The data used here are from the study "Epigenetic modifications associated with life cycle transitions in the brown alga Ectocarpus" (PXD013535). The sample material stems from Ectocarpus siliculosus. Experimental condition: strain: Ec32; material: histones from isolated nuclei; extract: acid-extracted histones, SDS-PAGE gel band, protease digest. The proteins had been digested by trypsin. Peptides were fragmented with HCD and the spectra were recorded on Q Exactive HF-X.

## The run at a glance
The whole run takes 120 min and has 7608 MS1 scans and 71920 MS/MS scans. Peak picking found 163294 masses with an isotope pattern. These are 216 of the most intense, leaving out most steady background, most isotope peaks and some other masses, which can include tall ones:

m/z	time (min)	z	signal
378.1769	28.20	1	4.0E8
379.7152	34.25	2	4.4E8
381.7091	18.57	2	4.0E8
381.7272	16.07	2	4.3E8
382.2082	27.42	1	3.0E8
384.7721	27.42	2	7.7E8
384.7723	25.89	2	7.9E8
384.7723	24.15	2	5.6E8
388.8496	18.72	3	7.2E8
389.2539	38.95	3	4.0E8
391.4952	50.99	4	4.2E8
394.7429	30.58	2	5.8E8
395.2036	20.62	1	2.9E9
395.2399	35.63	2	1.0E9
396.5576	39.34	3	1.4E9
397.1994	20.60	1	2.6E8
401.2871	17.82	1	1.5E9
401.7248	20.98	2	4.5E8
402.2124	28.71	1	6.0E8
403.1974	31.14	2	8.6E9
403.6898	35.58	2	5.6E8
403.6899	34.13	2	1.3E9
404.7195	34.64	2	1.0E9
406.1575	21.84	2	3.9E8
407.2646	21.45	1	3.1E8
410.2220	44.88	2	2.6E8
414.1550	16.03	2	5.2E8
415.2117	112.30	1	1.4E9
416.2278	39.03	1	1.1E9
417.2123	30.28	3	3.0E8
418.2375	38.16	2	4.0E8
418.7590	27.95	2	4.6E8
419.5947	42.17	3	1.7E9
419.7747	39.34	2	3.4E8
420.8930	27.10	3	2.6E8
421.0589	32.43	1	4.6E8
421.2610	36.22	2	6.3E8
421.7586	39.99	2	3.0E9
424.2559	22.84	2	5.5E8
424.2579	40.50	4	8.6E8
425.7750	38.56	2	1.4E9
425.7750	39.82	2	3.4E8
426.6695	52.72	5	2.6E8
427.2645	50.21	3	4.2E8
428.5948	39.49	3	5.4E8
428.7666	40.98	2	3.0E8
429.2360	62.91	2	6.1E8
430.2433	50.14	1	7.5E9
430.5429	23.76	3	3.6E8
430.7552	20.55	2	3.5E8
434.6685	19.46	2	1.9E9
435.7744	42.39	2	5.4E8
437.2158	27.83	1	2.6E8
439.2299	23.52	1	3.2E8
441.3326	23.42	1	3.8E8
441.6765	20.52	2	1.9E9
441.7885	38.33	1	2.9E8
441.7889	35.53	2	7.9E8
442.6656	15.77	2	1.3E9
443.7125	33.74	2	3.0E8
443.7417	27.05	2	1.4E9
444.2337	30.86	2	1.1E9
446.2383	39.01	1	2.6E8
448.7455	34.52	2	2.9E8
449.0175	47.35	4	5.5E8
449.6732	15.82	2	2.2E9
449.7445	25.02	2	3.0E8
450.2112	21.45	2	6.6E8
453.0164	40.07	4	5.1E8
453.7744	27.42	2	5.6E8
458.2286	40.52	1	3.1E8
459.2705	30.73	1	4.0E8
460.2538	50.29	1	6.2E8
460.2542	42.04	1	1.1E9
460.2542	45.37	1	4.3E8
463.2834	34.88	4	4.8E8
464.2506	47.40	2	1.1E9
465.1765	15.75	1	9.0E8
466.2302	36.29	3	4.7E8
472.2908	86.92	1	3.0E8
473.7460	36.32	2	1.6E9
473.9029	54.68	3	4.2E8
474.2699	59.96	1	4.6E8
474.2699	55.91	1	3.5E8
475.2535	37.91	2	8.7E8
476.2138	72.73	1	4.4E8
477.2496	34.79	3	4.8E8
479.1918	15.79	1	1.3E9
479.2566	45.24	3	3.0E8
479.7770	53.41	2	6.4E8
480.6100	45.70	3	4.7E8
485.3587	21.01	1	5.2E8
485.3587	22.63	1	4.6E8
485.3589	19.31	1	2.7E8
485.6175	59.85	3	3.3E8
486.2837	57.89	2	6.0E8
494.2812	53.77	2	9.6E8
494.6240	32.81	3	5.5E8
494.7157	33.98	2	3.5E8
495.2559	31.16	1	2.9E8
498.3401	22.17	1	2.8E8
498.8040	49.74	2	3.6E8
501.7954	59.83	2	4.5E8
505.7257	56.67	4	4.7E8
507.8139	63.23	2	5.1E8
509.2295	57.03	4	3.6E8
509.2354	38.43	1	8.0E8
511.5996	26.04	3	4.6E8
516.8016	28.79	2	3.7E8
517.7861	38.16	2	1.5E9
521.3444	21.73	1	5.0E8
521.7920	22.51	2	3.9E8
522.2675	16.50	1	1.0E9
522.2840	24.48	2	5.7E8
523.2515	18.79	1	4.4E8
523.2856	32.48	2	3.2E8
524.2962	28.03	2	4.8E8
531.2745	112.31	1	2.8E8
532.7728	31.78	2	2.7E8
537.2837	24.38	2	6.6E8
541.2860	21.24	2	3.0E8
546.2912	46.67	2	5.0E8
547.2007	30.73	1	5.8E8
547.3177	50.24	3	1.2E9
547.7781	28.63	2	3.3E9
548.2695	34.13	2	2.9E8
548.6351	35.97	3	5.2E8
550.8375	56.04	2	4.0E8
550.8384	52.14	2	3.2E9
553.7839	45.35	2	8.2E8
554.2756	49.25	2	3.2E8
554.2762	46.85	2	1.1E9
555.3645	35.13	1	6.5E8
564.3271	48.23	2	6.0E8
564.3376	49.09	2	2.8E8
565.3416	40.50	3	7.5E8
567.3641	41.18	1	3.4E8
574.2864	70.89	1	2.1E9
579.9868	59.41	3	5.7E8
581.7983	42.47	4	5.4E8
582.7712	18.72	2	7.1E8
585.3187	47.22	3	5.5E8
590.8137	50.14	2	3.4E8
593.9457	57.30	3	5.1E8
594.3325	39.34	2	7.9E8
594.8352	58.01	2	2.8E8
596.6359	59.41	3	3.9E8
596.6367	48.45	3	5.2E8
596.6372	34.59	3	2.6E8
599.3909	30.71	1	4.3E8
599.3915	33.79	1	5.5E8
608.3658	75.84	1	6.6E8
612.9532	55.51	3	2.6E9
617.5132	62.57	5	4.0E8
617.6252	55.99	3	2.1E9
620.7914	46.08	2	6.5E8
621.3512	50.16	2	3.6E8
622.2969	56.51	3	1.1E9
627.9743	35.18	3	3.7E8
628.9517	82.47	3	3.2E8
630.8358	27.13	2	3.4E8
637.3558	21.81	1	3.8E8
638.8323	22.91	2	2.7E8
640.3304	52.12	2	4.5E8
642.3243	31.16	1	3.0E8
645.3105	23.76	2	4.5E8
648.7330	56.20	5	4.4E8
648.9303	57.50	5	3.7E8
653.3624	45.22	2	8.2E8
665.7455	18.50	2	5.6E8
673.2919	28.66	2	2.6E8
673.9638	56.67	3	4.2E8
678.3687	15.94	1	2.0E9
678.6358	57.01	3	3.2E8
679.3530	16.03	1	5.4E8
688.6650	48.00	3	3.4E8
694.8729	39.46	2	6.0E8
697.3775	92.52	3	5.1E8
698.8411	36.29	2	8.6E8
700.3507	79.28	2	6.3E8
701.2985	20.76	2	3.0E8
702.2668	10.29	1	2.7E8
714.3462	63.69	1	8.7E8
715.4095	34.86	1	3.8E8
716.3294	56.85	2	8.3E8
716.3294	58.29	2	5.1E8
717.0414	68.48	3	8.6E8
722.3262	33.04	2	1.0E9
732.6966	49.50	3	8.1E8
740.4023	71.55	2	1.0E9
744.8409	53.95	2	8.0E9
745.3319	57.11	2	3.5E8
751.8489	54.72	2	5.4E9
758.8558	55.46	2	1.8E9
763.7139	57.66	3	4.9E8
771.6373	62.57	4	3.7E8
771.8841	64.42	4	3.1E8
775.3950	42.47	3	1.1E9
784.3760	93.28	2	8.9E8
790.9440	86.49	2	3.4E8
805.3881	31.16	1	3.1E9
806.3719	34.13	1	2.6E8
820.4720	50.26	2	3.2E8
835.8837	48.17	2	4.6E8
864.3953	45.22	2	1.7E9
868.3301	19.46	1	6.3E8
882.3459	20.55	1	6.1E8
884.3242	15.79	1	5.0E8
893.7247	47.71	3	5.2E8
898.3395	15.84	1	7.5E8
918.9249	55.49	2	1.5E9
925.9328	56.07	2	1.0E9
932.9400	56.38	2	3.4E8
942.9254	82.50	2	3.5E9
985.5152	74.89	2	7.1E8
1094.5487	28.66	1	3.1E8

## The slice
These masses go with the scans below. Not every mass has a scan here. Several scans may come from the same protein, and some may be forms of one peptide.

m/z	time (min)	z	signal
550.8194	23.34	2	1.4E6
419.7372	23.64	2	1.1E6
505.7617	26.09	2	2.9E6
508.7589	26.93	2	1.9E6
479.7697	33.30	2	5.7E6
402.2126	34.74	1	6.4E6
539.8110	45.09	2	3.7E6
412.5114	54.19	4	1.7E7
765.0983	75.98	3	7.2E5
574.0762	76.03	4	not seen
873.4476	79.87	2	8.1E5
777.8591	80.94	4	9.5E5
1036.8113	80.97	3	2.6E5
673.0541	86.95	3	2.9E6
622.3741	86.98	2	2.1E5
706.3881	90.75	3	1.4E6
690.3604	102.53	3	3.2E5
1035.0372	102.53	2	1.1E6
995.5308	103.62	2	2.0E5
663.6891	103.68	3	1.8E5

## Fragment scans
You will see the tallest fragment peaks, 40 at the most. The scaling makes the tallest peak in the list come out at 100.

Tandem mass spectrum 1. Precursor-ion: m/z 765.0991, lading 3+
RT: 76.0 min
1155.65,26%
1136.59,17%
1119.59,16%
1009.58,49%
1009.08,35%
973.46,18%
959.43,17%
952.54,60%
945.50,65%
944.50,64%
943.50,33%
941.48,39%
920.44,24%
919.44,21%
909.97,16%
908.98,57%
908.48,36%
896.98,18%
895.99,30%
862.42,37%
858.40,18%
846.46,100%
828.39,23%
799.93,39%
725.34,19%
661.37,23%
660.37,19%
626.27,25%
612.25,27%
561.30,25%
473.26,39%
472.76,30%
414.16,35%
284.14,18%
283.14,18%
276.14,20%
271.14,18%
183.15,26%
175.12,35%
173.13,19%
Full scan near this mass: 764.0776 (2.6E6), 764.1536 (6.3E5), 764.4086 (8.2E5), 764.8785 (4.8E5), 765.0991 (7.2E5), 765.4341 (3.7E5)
Ion assignments: y1 +R (175.12), y5 (561.30), y8 +LRD (945.50), y8++ (473.26), y14++ (846.46), y15++ +V (895.99), y16++ +L (952.54), y17++ +L (1009.08), b2 +M(ox)K (276.14), y17++ iso1 (1009.58)
Assignment: M(ox)KLLVPLYIYPLRDDSLAR isolated at M+1
ID confidence: 90%
From: Spherulation-specific family 4 (Esi_0011_0151, D8LCQ3)

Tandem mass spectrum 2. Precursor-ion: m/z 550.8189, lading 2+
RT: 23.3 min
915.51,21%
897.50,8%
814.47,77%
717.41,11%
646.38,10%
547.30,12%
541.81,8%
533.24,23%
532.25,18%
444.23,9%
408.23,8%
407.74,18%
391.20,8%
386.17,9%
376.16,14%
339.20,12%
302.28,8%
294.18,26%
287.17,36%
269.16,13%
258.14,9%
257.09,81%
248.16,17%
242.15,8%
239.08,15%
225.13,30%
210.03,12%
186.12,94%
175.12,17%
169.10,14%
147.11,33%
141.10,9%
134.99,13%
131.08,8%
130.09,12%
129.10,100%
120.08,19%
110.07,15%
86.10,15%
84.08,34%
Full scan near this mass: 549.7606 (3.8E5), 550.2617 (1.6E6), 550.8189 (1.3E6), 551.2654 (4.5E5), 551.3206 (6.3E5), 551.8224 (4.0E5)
Ion assignments: y1 +K (147.11), y2 +T (248.16), y5 +AVE (547.30), y6 +V (646.38), y7 +A (717.41), y8 +P (814.47), y8++ (407.74), y9 +T (915.51), b2 +GK (186.12), b3 +T (287.17), y1-H2O (129.10), y1-NH3 (130.09), y9-H2O (897.50), b2-NH3 (169.10), b3-H2O (269.16), parent-H2O++ (541.81), internal-AVA (242.15), internal-PAVA (339.20), immonium K-NH3 (84.08)
Assignment: GKTPAVAVETK
ID confidence: 99%
From: ZC3H15/TMA46 family C-terminal domain-containing protein (Esi_0082_0053, D8LTJ1)

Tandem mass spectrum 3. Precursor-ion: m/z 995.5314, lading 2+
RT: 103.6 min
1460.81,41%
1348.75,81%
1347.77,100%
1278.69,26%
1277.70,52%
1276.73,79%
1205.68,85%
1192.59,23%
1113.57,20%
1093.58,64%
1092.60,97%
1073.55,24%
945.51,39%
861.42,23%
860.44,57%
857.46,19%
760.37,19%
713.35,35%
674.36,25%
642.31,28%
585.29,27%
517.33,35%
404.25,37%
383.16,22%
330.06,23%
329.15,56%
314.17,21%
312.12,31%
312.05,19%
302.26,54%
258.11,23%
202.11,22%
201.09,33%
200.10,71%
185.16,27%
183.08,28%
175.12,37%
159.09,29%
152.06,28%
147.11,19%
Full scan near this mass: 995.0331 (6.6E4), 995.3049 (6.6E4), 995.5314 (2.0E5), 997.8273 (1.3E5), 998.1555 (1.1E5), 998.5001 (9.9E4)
Ion assignments: y1 +K (147.11), y4 +TGV (404.25), y5 +L (517.33), y10 (1092.60), y11 +L (1205.68), y12 +A (1276.73), y13 +A (1347.77), b2 +AQ (200.10), b3 +E (329.15), b6 +AEL (642.31), b7 +A (713.35), b2-NH3 (183.08), b3-NH3 (312.12), b4-NH3 (383.16), internal-EA (201.09), internal-QE (258.11), internal-AEL (314.17)
Assignment: AQEAELAALFDEALLTGVK isolated at M+1
ID confidence: 99%
From: ZC3H15/TMA46 family C-terminal domain-containing protein (Esi_0082_0053, D8LTJ1)

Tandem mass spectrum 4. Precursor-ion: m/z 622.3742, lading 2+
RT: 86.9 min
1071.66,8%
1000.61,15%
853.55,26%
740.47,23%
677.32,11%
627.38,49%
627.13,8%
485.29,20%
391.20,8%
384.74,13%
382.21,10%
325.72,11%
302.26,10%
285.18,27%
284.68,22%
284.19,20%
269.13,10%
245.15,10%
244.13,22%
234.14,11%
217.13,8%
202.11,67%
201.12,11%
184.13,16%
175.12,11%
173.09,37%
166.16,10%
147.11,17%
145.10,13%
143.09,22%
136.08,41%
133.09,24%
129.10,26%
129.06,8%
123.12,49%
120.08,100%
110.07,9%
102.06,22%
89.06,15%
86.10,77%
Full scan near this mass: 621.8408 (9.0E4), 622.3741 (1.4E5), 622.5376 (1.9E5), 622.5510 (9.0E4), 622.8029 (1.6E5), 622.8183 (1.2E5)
Ion assignments: y1 +R (175.12), y5 (627.38), y6 +L (740.47), y7 +L (853.55), y8 +F (1000.61), y9 +A (1071.66), b2 +TA (173.09), b3 +A (244.13), b4 +F (391.20), a2 (145.10), immonium L/I (86.10), immonium E (102.06), immonium F (120.08)
Assignment: TAAFLLPILER
ID confidence: 99%
From: DEAD box helicase (Esi_0135_0024, D7FJM8)

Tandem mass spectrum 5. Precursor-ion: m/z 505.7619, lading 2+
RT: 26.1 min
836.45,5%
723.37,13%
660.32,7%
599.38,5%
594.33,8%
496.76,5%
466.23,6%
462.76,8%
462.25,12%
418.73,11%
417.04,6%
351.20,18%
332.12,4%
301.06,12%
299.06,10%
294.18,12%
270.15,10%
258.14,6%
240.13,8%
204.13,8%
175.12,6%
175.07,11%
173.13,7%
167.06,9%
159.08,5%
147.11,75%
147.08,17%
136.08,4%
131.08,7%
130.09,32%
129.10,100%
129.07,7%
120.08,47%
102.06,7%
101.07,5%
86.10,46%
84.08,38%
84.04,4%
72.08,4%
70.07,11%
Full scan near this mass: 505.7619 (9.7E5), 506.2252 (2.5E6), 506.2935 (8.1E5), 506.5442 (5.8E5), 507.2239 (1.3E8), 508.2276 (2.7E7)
Ion assignments: y1 +K (147.11), y2 +G (204.13), y3 +F (351.20), y4 +D (466.23), y5 +K (594.33), y6 +E (723.37), y7 +L (836.45), y7++ (418.73), y8++ +S (462.25), b2 +SS (175.07), b6 (660.32), y1-H2O (129.10), y1-NH3 (130.09), b3-H2O (270.15), a2 (147.08), parent-H2O++ (496.76), internal-EK-H2O (240.13), internal-EK (258.14), immonium E-H2O (84.04), immonium K-NH3 (84.08), immonium L/I (86.10), immonium E (102.06), immonium F (120.08)
Assignment: SSLEKDFGK
ID confidence: 99%
From: Spherulation-specific family 4 (Esi_0011_0151, D8LCQ3)

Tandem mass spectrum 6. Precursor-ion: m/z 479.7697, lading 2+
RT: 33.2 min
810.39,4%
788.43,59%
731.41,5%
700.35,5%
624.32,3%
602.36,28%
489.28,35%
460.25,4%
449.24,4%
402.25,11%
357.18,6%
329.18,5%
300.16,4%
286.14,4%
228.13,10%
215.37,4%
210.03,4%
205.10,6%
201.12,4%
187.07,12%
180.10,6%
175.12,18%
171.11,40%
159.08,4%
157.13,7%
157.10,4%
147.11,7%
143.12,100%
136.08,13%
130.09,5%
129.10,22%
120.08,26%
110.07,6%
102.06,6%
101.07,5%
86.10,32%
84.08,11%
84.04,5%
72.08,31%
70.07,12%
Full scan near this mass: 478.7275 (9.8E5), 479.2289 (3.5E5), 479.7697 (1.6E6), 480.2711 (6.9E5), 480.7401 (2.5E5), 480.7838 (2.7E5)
Ion assignments: y1 +R (175.12), y4 +GAV (402.25), y5 +S (489.28), y6 +I (602.36), y7 +E (731.41), y8 +G (788.43), b2 +AV (171.11), b3 +G (228.13), b4 +E (357.18), a2 (143.12), a4 (329.18), internal-VG-CO (129.10), internal-VG (157.10), internal-GE-CO (159.08), internal-GE (187.07), internal-IS (201.12), internal-VGE (286.14), internal-GEI (300.16), immonium V (72.08), immonium E-H2O (84.04), immonium L/I (86.10), immonium E (102.06)
Assignment: AVGEISGAVR
ID confidence: 99%
From: Spherulation-specific family 4 (Esi_0011_0151, D8LCQ3)

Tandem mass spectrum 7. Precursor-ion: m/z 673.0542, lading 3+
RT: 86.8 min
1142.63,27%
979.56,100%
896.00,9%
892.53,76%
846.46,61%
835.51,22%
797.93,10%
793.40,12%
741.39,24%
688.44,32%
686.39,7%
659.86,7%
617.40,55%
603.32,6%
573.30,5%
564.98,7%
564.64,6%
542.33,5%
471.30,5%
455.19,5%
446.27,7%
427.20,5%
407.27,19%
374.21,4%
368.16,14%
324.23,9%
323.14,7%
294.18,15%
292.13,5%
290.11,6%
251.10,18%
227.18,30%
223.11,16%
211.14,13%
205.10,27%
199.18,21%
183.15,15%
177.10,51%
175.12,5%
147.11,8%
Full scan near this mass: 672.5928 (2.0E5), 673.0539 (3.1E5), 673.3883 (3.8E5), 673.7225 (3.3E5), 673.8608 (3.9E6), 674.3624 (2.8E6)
Ion assignments: y1 +R (175.12), y4 +SLA (446.27), y10++ (603.32), y11++ +I (659.86), y12++ +Y (741.39), y13++ +L (797.93), y14++ +P (846.46), y14+++ (564.64), y15++ +V (896.00), b2 +LL (227.18), a2 (199.18), internal-PLY (374.21), y14+++ iso1 (564.98)
Assignment: LLVPLYIYPLRDDSLAR
ID confidence: 99%
From: Spherulation-specific family 4 (Esi_0011_0151, D8LCQ3)
Probably mixed in: GFYSGFAPILFK [z=2] - y1 (147.11), b2 (205.10), y2 (294.18), b3 (368.16), y3 (407.27), b4 (455.19), y5 (617.40), y6 (688.44), y7 (835.51), y8 (892.53), y9 (979.56), y10 (1142.63)

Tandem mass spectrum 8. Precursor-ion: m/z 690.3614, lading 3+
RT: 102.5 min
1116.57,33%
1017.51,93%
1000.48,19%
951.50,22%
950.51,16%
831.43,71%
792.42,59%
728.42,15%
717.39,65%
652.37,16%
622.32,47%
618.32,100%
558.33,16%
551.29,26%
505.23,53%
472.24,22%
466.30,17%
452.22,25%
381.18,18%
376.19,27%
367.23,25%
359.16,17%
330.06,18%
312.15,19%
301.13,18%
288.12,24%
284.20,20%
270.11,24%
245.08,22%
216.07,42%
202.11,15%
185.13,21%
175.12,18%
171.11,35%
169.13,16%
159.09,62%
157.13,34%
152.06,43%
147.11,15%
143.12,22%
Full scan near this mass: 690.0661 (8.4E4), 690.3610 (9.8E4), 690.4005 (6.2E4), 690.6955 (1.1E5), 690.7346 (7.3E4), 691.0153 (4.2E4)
Ion assignments: y1 +R (175.12), y3 +NS (376.19), y4 +E (505.23), y5 +L (618.32), y6 +V (717.39), y7 +N (831.43), y8 +W (1017.51), y9 +V (1116.57), b2 +AL (185.13), b5 +TDA (472.24), y3-NH3 (359.16), y8-NH3 (1000.48), a2 (157.13), internal-LG-CO (143.12), internal-LG (171.11), internal-GPD (270.11), internal-TDA (288.12), internal-WN (301.13), internal-PDV (312.15), immonium W (159.09)
Assignment: ALTDALGPDVVWNVLENSR
ID confidence: 99%
From: Spherulation-specific family 4 (Esi_0011_0151, D8LCQ3)

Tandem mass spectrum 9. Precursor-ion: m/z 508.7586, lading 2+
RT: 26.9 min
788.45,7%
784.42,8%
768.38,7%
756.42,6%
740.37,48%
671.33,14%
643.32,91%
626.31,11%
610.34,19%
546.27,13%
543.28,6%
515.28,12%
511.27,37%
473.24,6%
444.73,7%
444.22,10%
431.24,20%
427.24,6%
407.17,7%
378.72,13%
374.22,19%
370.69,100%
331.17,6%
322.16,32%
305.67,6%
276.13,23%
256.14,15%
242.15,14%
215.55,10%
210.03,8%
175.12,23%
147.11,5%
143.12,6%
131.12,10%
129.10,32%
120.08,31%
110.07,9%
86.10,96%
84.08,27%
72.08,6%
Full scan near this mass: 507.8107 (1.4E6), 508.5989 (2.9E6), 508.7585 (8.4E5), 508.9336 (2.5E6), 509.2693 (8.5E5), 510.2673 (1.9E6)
Ion assignments: y1 +R (175.12), y4 +GAA (374.22), y5 +H (511.27), y5++ (256.14), y6 +V (610.34), y6++ (305.67), y8++ +FM (444.73), y9++ +G (473.24), b3 +AGF (276.13), b4 +M (407.17), immonium V (72.08), immonium H (110.07), immonium F (120.08)
Assignment: AGFMVHGAAR
ID confidence: 99%
From: Spherulation-specific family 4 (Esi_0011_0151, D8LCQ3)

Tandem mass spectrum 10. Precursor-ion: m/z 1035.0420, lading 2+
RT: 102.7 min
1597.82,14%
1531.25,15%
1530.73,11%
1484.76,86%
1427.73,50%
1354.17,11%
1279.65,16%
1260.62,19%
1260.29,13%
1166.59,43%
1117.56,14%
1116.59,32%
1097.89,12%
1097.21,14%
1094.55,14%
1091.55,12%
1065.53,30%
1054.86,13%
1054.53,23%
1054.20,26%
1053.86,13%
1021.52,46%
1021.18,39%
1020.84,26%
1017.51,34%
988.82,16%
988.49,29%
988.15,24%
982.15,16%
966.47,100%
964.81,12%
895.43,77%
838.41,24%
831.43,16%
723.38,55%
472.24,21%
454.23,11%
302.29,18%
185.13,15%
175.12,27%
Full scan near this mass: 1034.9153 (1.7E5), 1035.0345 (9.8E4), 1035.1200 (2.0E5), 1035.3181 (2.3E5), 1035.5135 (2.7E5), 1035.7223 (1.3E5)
The same neutral mass as scan 8, in a different charge state and at about the same time. The peaks in common include scan 8's b2, b5, y1, y7, y8 and y9.
Ion assignments: y1 +R (175.12), y7 (831.43), y8 +W (1017.51), y9 +V (1116.59), y12 +PDV (1427.73), y13 +G (1484.76), y14 +L (1597.82), b2 +AL (185.13), b5 +TDA (472.24), b5-H2O (454.23)
Assignment: ALTDALGPDVVWNVLENSR
ID confidence: 90%
From: Spherulation-specific family 4 (Esi_0011_0151, D8LCQ3)

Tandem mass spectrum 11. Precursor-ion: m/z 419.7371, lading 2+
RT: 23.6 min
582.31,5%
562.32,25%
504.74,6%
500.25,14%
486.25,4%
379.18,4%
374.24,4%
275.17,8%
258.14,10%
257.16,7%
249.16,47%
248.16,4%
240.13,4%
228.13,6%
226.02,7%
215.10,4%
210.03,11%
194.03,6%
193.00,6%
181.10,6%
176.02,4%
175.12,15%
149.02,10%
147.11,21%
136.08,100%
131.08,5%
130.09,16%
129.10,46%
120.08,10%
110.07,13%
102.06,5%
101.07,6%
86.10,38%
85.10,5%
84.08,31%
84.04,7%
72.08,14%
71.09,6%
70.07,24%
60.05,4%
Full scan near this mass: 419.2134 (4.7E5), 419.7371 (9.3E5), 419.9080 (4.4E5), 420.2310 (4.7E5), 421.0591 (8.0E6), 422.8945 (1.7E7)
Ion assignments: y1 +K (147.11), y2 +Q (275.17), y3 +V (374.24), y5 +ST (562.32), y1-H2O (129.10), y1-NH3 (130.09), y2-H2O (257.16), y2-NH3 (258.14), a2 (249.16), internal-VQ (228.13), immonium S (60.05), immonium V (72.08), immonium Q-NH3 (84.04), immonium K-NH3 (84.08), immonium L/I (86.10), immonium Q (101.07), immonium Y (136.08)
Assignment: YISTVQK
ID confidence: 95%
From: ZC3H15/TMA46 family C-terminal domain-containing protein (Esi_0082_0053, D8LTJ1)

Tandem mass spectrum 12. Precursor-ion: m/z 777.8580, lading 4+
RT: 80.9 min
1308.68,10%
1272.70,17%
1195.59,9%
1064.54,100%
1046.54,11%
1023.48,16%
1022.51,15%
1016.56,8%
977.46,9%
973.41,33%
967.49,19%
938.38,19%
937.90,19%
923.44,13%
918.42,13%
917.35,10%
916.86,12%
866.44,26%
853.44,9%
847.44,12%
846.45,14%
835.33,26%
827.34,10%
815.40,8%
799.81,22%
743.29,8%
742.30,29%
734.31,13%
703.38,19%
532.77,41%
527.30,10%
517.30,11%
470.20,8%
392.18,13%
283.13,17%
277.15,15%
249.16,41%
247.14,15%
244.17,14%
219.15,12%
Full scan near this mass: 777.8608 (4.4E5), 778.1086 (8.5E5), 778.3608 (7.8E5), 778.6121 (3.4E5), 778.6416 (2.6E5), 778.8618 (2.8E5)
Ion assignments: y5 (517.30), y6 +W (703.38), y7 +Y (866.44), y8 +T (967.49), y9 +P (1064.54), y9++ (532.77), b2 +IY (277.15), b3 +D (392.18), b16++ (937.90), b17++ +A (973.41), y9-H2O (1046.54), a2 (249.16), internal-PWDA (470.20), internal-PTYWAD (734.31)
Assignment: IYDPDSDNPAHHNPWDAVPTYWADLAK
ID confidence: 90%
From: Spherulation-specific family 4 (Esi_0011_0151, D8LCQ3)

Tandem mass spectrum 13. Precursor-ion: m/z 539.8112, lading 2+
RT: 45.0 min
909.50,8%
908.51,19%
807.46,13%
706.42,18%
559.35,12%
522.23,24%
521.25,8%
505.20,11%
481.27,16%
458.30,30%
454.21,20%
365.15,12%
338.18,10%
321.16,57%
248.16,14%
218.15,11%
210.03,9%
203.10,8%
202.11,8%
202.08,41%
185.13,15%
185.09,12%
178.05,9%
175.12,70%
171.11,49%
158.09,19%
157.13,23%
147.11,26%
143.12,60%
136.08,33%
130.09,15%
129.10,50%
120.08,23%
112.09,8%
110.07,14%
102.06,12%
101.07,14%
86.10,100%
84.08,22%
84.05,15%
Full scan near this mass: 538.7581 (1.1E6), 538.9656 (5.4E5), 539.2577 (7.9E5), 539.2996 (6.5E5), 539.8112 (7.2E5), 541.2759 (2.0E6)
Ion assignments: y1 +K (147.11), y2 +T (248.16), y4 +PI (458.30), y5 +T (559.35), y6 +F (706.42), y7 +T (807.46), y8 +T (908.51), b2 +VA (171.11), y1-H2O (129.10), y1-NH3 (130.09), y9-H2O++ (481.27), a2 (143.12), internal-TT-H2O (185.09), internal-TT (203.10), immonium K-NH3 (84.08), immonium L/I (86.10), immonium F (120.08)
Assignment: VATTFTPITK
ID confidence: 99%
From: Spherulation-specific family 4 (Esi_0011_0151, D8LCQ3)

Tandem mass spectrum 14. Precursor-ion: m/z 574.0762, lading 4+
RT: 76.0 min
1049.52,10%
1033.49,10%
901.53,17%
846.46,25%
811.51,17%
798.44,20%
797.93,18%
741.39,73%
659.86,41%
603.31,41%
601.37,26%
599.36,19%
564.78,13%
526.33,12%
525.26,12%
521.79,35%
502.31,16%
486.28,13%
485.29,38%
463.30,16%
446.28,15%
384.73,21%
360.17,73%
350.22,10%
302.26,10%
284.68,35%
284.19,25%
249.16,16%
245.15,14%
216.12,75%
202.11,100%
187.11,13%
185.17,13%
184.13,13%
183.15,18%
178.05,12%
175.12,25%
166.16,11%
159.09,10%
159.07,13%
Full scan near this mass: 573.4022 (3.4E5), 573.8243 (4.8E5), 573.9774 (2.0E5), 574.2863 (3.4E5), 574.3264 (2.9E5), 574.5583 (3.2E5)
Ion assignments: y1 +R (175.12), y4 +SLA (446.28), y9++ (521.79), y10++ +Y (603.31), y11++ +I (659.86), y12++ +Y (741.39), y13++ +L (797.93), y14++ +P (846.46), b4 (502.31), b5 +V (601.37), b7 +PL (811.51), b4-NH3 (485.29), y13++ iso1 (798.44)
Assignment: M(ox)KLLVPLYIYPLRDDSLAR isolated at M+1
ID confidence: 99%
From: Spherulation-specific family 4 (Esi_0011_0151, D8LCQ3)

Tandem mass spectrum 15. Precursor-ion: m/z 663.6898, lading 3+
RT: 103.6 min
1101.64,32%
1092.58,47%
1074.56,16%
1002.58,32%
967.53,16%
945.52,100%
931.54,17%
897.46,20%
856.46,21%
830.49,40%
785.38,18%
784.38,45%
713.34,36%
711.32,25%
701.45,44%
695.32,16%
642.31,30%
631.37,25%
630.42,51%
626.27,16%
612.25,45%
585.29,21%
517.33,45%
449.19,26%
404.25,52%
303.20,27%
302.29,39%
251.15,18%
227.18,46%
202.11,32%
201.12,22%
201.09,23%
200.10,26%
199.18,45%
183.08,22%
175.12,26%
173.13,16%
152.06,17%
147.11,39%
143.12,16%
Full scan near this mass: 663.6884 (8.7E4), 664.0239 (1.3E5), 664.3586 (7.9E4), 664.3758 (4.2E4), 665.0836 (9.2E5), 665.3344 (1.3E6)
Ion assignments: y1 +K (147.11), y3 +GV (303.20), y4 +T (404.25), y5 +L (517.33), y6 +L (630.42), y7 +A (701.45), y8 +E (830.49), y9 +D (945.52), y10 +F (1092.58), b2 +AQ (200.10), b6 (642.31), b7 +A (713.34), b8 +A (784.38), b9 +L (897.46), y10-H2O (1074.56), b2-NH3 (183.08), b7-H2O (695.32), internal-LL-CO (199.18), internal-EA (201.09), internal-LL (227.18)
Assignment: AQEAELAALFDEALLTGVK
ID confidence: 99%
From: ZC3H15/TMA46 family C-terminal domain-containing protein (Esi_0082_0053, D8LTJ1)

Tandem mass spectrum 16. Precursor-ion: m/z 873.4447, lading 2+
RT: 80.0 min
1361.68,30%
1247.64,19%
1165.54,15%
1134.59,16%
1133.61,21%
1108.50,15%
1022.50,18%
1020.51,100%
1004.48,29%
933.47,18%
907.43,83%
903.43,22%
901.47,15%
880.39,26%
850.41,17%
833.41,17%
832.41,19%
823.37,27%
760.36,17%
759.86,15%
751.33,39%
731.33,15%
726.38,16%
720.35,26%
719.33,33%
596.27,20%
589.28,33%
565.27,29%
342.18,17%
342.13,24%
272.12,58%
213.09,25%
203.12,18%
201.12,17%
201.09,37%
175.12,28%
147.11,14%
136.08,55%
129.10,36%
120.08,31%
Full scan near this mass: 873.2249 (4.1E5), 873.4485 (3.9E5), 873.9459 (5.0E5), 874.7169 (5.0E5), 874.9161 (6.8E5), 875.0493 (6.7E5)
Ion assignments: y1 +R (175.12), y4 +NFE (565.27), y6 +AD (751.33), y7 +V (850.41), y8 +G (907.43), y9 +L (1020.51), y11 +NI (1247.64), y12 +N (1361.68), b2 +AE (201.09), b3 +A (272.12), b7 (726.38), b6-NH3 (596.27), internal-INN (342.18), immonium F (120.08)
Assignment: AEAINNILGVADNFER
ID confidence: 99%
From: GrpE protein homolog (HSP, D8LBD7)

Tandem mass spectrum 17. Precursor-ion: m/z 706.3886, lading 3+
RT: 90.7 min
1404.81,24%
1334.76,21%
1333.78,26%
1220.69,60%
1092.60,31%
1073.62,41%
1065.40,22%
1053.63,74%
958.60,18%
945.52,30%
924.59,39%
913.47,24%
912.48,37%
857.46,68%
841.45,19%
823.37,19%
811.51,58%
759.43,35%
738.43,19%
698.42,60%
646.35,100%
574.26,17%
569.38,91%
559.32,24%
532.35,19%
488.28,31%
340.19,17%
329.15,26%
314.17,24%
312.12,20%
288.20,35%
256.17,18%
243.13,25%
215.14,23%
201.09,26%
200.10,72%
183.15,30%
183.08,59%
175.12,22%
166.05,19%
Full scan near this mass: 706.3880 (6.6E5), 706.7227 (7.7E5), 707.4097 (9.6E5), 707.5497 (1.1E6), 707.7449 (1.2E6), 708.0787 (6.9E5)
Against scan 15, this peptide measures about 128.10 Da heavier. Recurring here: scan 15's b2. Moved by the same mass: scan 15's y4 to 532.35 (y5 here), y8 to 958.60 (y9 here), y9 to 1073.62 (y10 here), y10 to 1220.69 (y11 here).
Ion assignments: y5 (532.35), y9 (958.60), y10 +D (1073.62), y11 +F (1220.69), y12 +L (1333.78), y13 +A (1404.81), y14++ +A (738.43), b2 +AQ (200.10), b3 +E (329.15), b2-NH3 (183.08), b3-NH3 (312.12), internal-LAA (256.17), internal-AEL (314.17)
Assignment: AQEAELAALFDEALLTGVKK
ID confidence: 90%
From: ZC3H15/TMA46 family C-terminal domain-containing protein (Esi_0082_0053, D8LTJ1)

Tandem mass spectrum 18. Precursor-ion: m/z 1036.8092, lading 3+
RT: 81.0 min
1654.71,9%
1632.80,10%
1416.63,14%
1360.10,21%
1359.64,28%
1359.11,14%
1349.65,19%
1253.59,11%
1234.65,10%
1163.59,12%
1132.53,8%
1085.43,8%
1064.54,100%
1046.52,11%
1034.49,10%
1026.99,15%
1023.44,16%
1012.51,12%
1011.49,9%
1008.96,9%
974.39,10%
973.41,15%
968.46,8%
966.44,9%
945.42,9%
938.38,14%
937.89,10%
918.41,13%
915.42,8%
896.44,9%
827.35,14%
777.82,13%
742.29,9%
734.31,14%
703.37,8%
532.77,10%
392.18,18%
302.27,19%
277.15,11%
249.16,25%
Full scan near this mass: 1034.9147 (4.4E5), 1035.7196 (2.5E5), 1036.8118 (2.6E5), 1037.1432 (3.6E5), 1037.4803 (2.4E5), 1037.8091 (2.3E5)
Same neutral mass as scan 12, at another charge and at about the same time. Recurring here: that scan's b2, b3, b16++, b17++, y6, y9 and y9++.
Ion assignments: y6 (703.37), y9 +PTY (1064.54), y9++ (532.77), y10 +V (1163.59), y11 +A (1234.65), y12 +D (1349.65), y14 +PW (1632.80), y18++ (1046.52), y24++ (1359.11), y25++ +D (1416.63), b2 +IY (277.15), b3 +D (392.18), b16++ (937.89), b17++ +A (973.41), a2 (249.16), internal-PTYWAD (734.31), b16++ iso1 (938.38)
Assignment: IYDPDSDNPAHHNPWDAVPTYWADLAK
ID confidence: 90%
From: Spherulation-specific family 4 (Esi_0011_0151, D8LCQ3)

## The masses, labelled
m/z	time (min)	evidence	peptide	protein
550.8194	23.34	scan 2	GKTPAVAVETK	ZC3H15/TMA46 family C-terminal domain-containing protein (D8LTJ1)
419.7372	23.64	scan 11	YISTVQK	ZC3H15/TMA46 family C-terminal domain-containing protein (D8LTJ1)
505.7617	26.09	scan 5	SSLEKDFGK	Spherulation-specific family 4 (D8LCQ3)
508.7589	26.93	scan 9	AGFMVHGAAR	Spherulation-specific family 4 (D8LCQ3)
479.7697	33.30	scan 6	AVGEISGAVR	Spherulation-specific family 4 (D8LCQ3)
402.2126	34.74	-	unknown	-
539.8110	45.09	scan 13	VATTFTPITK	Spherulation-specific family 4 (D8LCQ3)
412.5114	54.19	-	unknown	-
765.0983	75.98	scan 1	M(ox)KLLVPLYIYPLRDDSLAR isolated at M+1	Spherulation-specific family 4 (D8LCQ3)
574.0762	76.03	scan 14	M(ox)KLLVPLYIYPLRDDSLAR isolated at M+1	Spherulation-specific family 4 (D8LCQ3)
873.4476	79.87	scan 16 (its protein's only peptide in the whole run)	AEAINNILGVADNFER	HSP (rests on one peptide)
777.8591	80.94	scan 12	IYDPDSDNPAHHNPWDAVPTYWADLAK	Spherulation-specific family 4 (D8LCQ3)
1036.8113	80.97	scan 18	IYDPDSDNPAHHNPWDAVPTYWADLAK	Spherulation-specific family 4 (D8LCQ3)
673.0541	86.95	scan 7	LLVPLYIYPLRDDSLAR	Spherulation-specific family 4 (D8LCQ3)
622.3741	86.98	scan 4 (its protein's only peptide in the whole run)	TAAFLLPILER	DEAD box helicase (D7FJM8) (rests on one peptide)
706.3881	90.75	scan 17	AQEAELAALFDEALLTGVKK	ZC3H15/TMA46 family C-terminal domain-containing protein (D8LTJ1)
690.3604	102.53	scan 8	ALTDALGPDVVWNVLENSR	Spherulation-specific family 4 (D8LCQ3)
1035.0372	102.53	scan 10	ALTDALGPDVVWNVLENSR	Spherulation-specific family 4 (D8LCQ3)
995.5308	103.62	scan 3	AQEAELAALFDEALLTGVK isolated at M+1	ZC3H15/TMA46 family C-terminal domain-containing protein (D8LTJ1)
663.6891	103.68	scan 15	AQEAELAALFDEALLTGVK	ZC3H15/TMA46 family C-terminal domain-containing protein (D8LTJ1)

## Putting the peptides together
- Scans 1, 5, 6, 7, 8, 9, 10, 12, 13, 14 and 18: 8 peptides of Spherulation-specific family 4 (Esi_0011_0151, D8LCQ3). These scans cover residues 1-19, 153-190, 236-245 and 272-308 of its 333 residues.
- Scans 2, 3, 11, 15 and 17: 4 peptides of ZC3H15/TMA46 family C-terminal domain-containing protein (Esi_0082_0053, D8LTJ1). These scans cover residues 39-45, 72-91 and 98-108 of its 270 residues.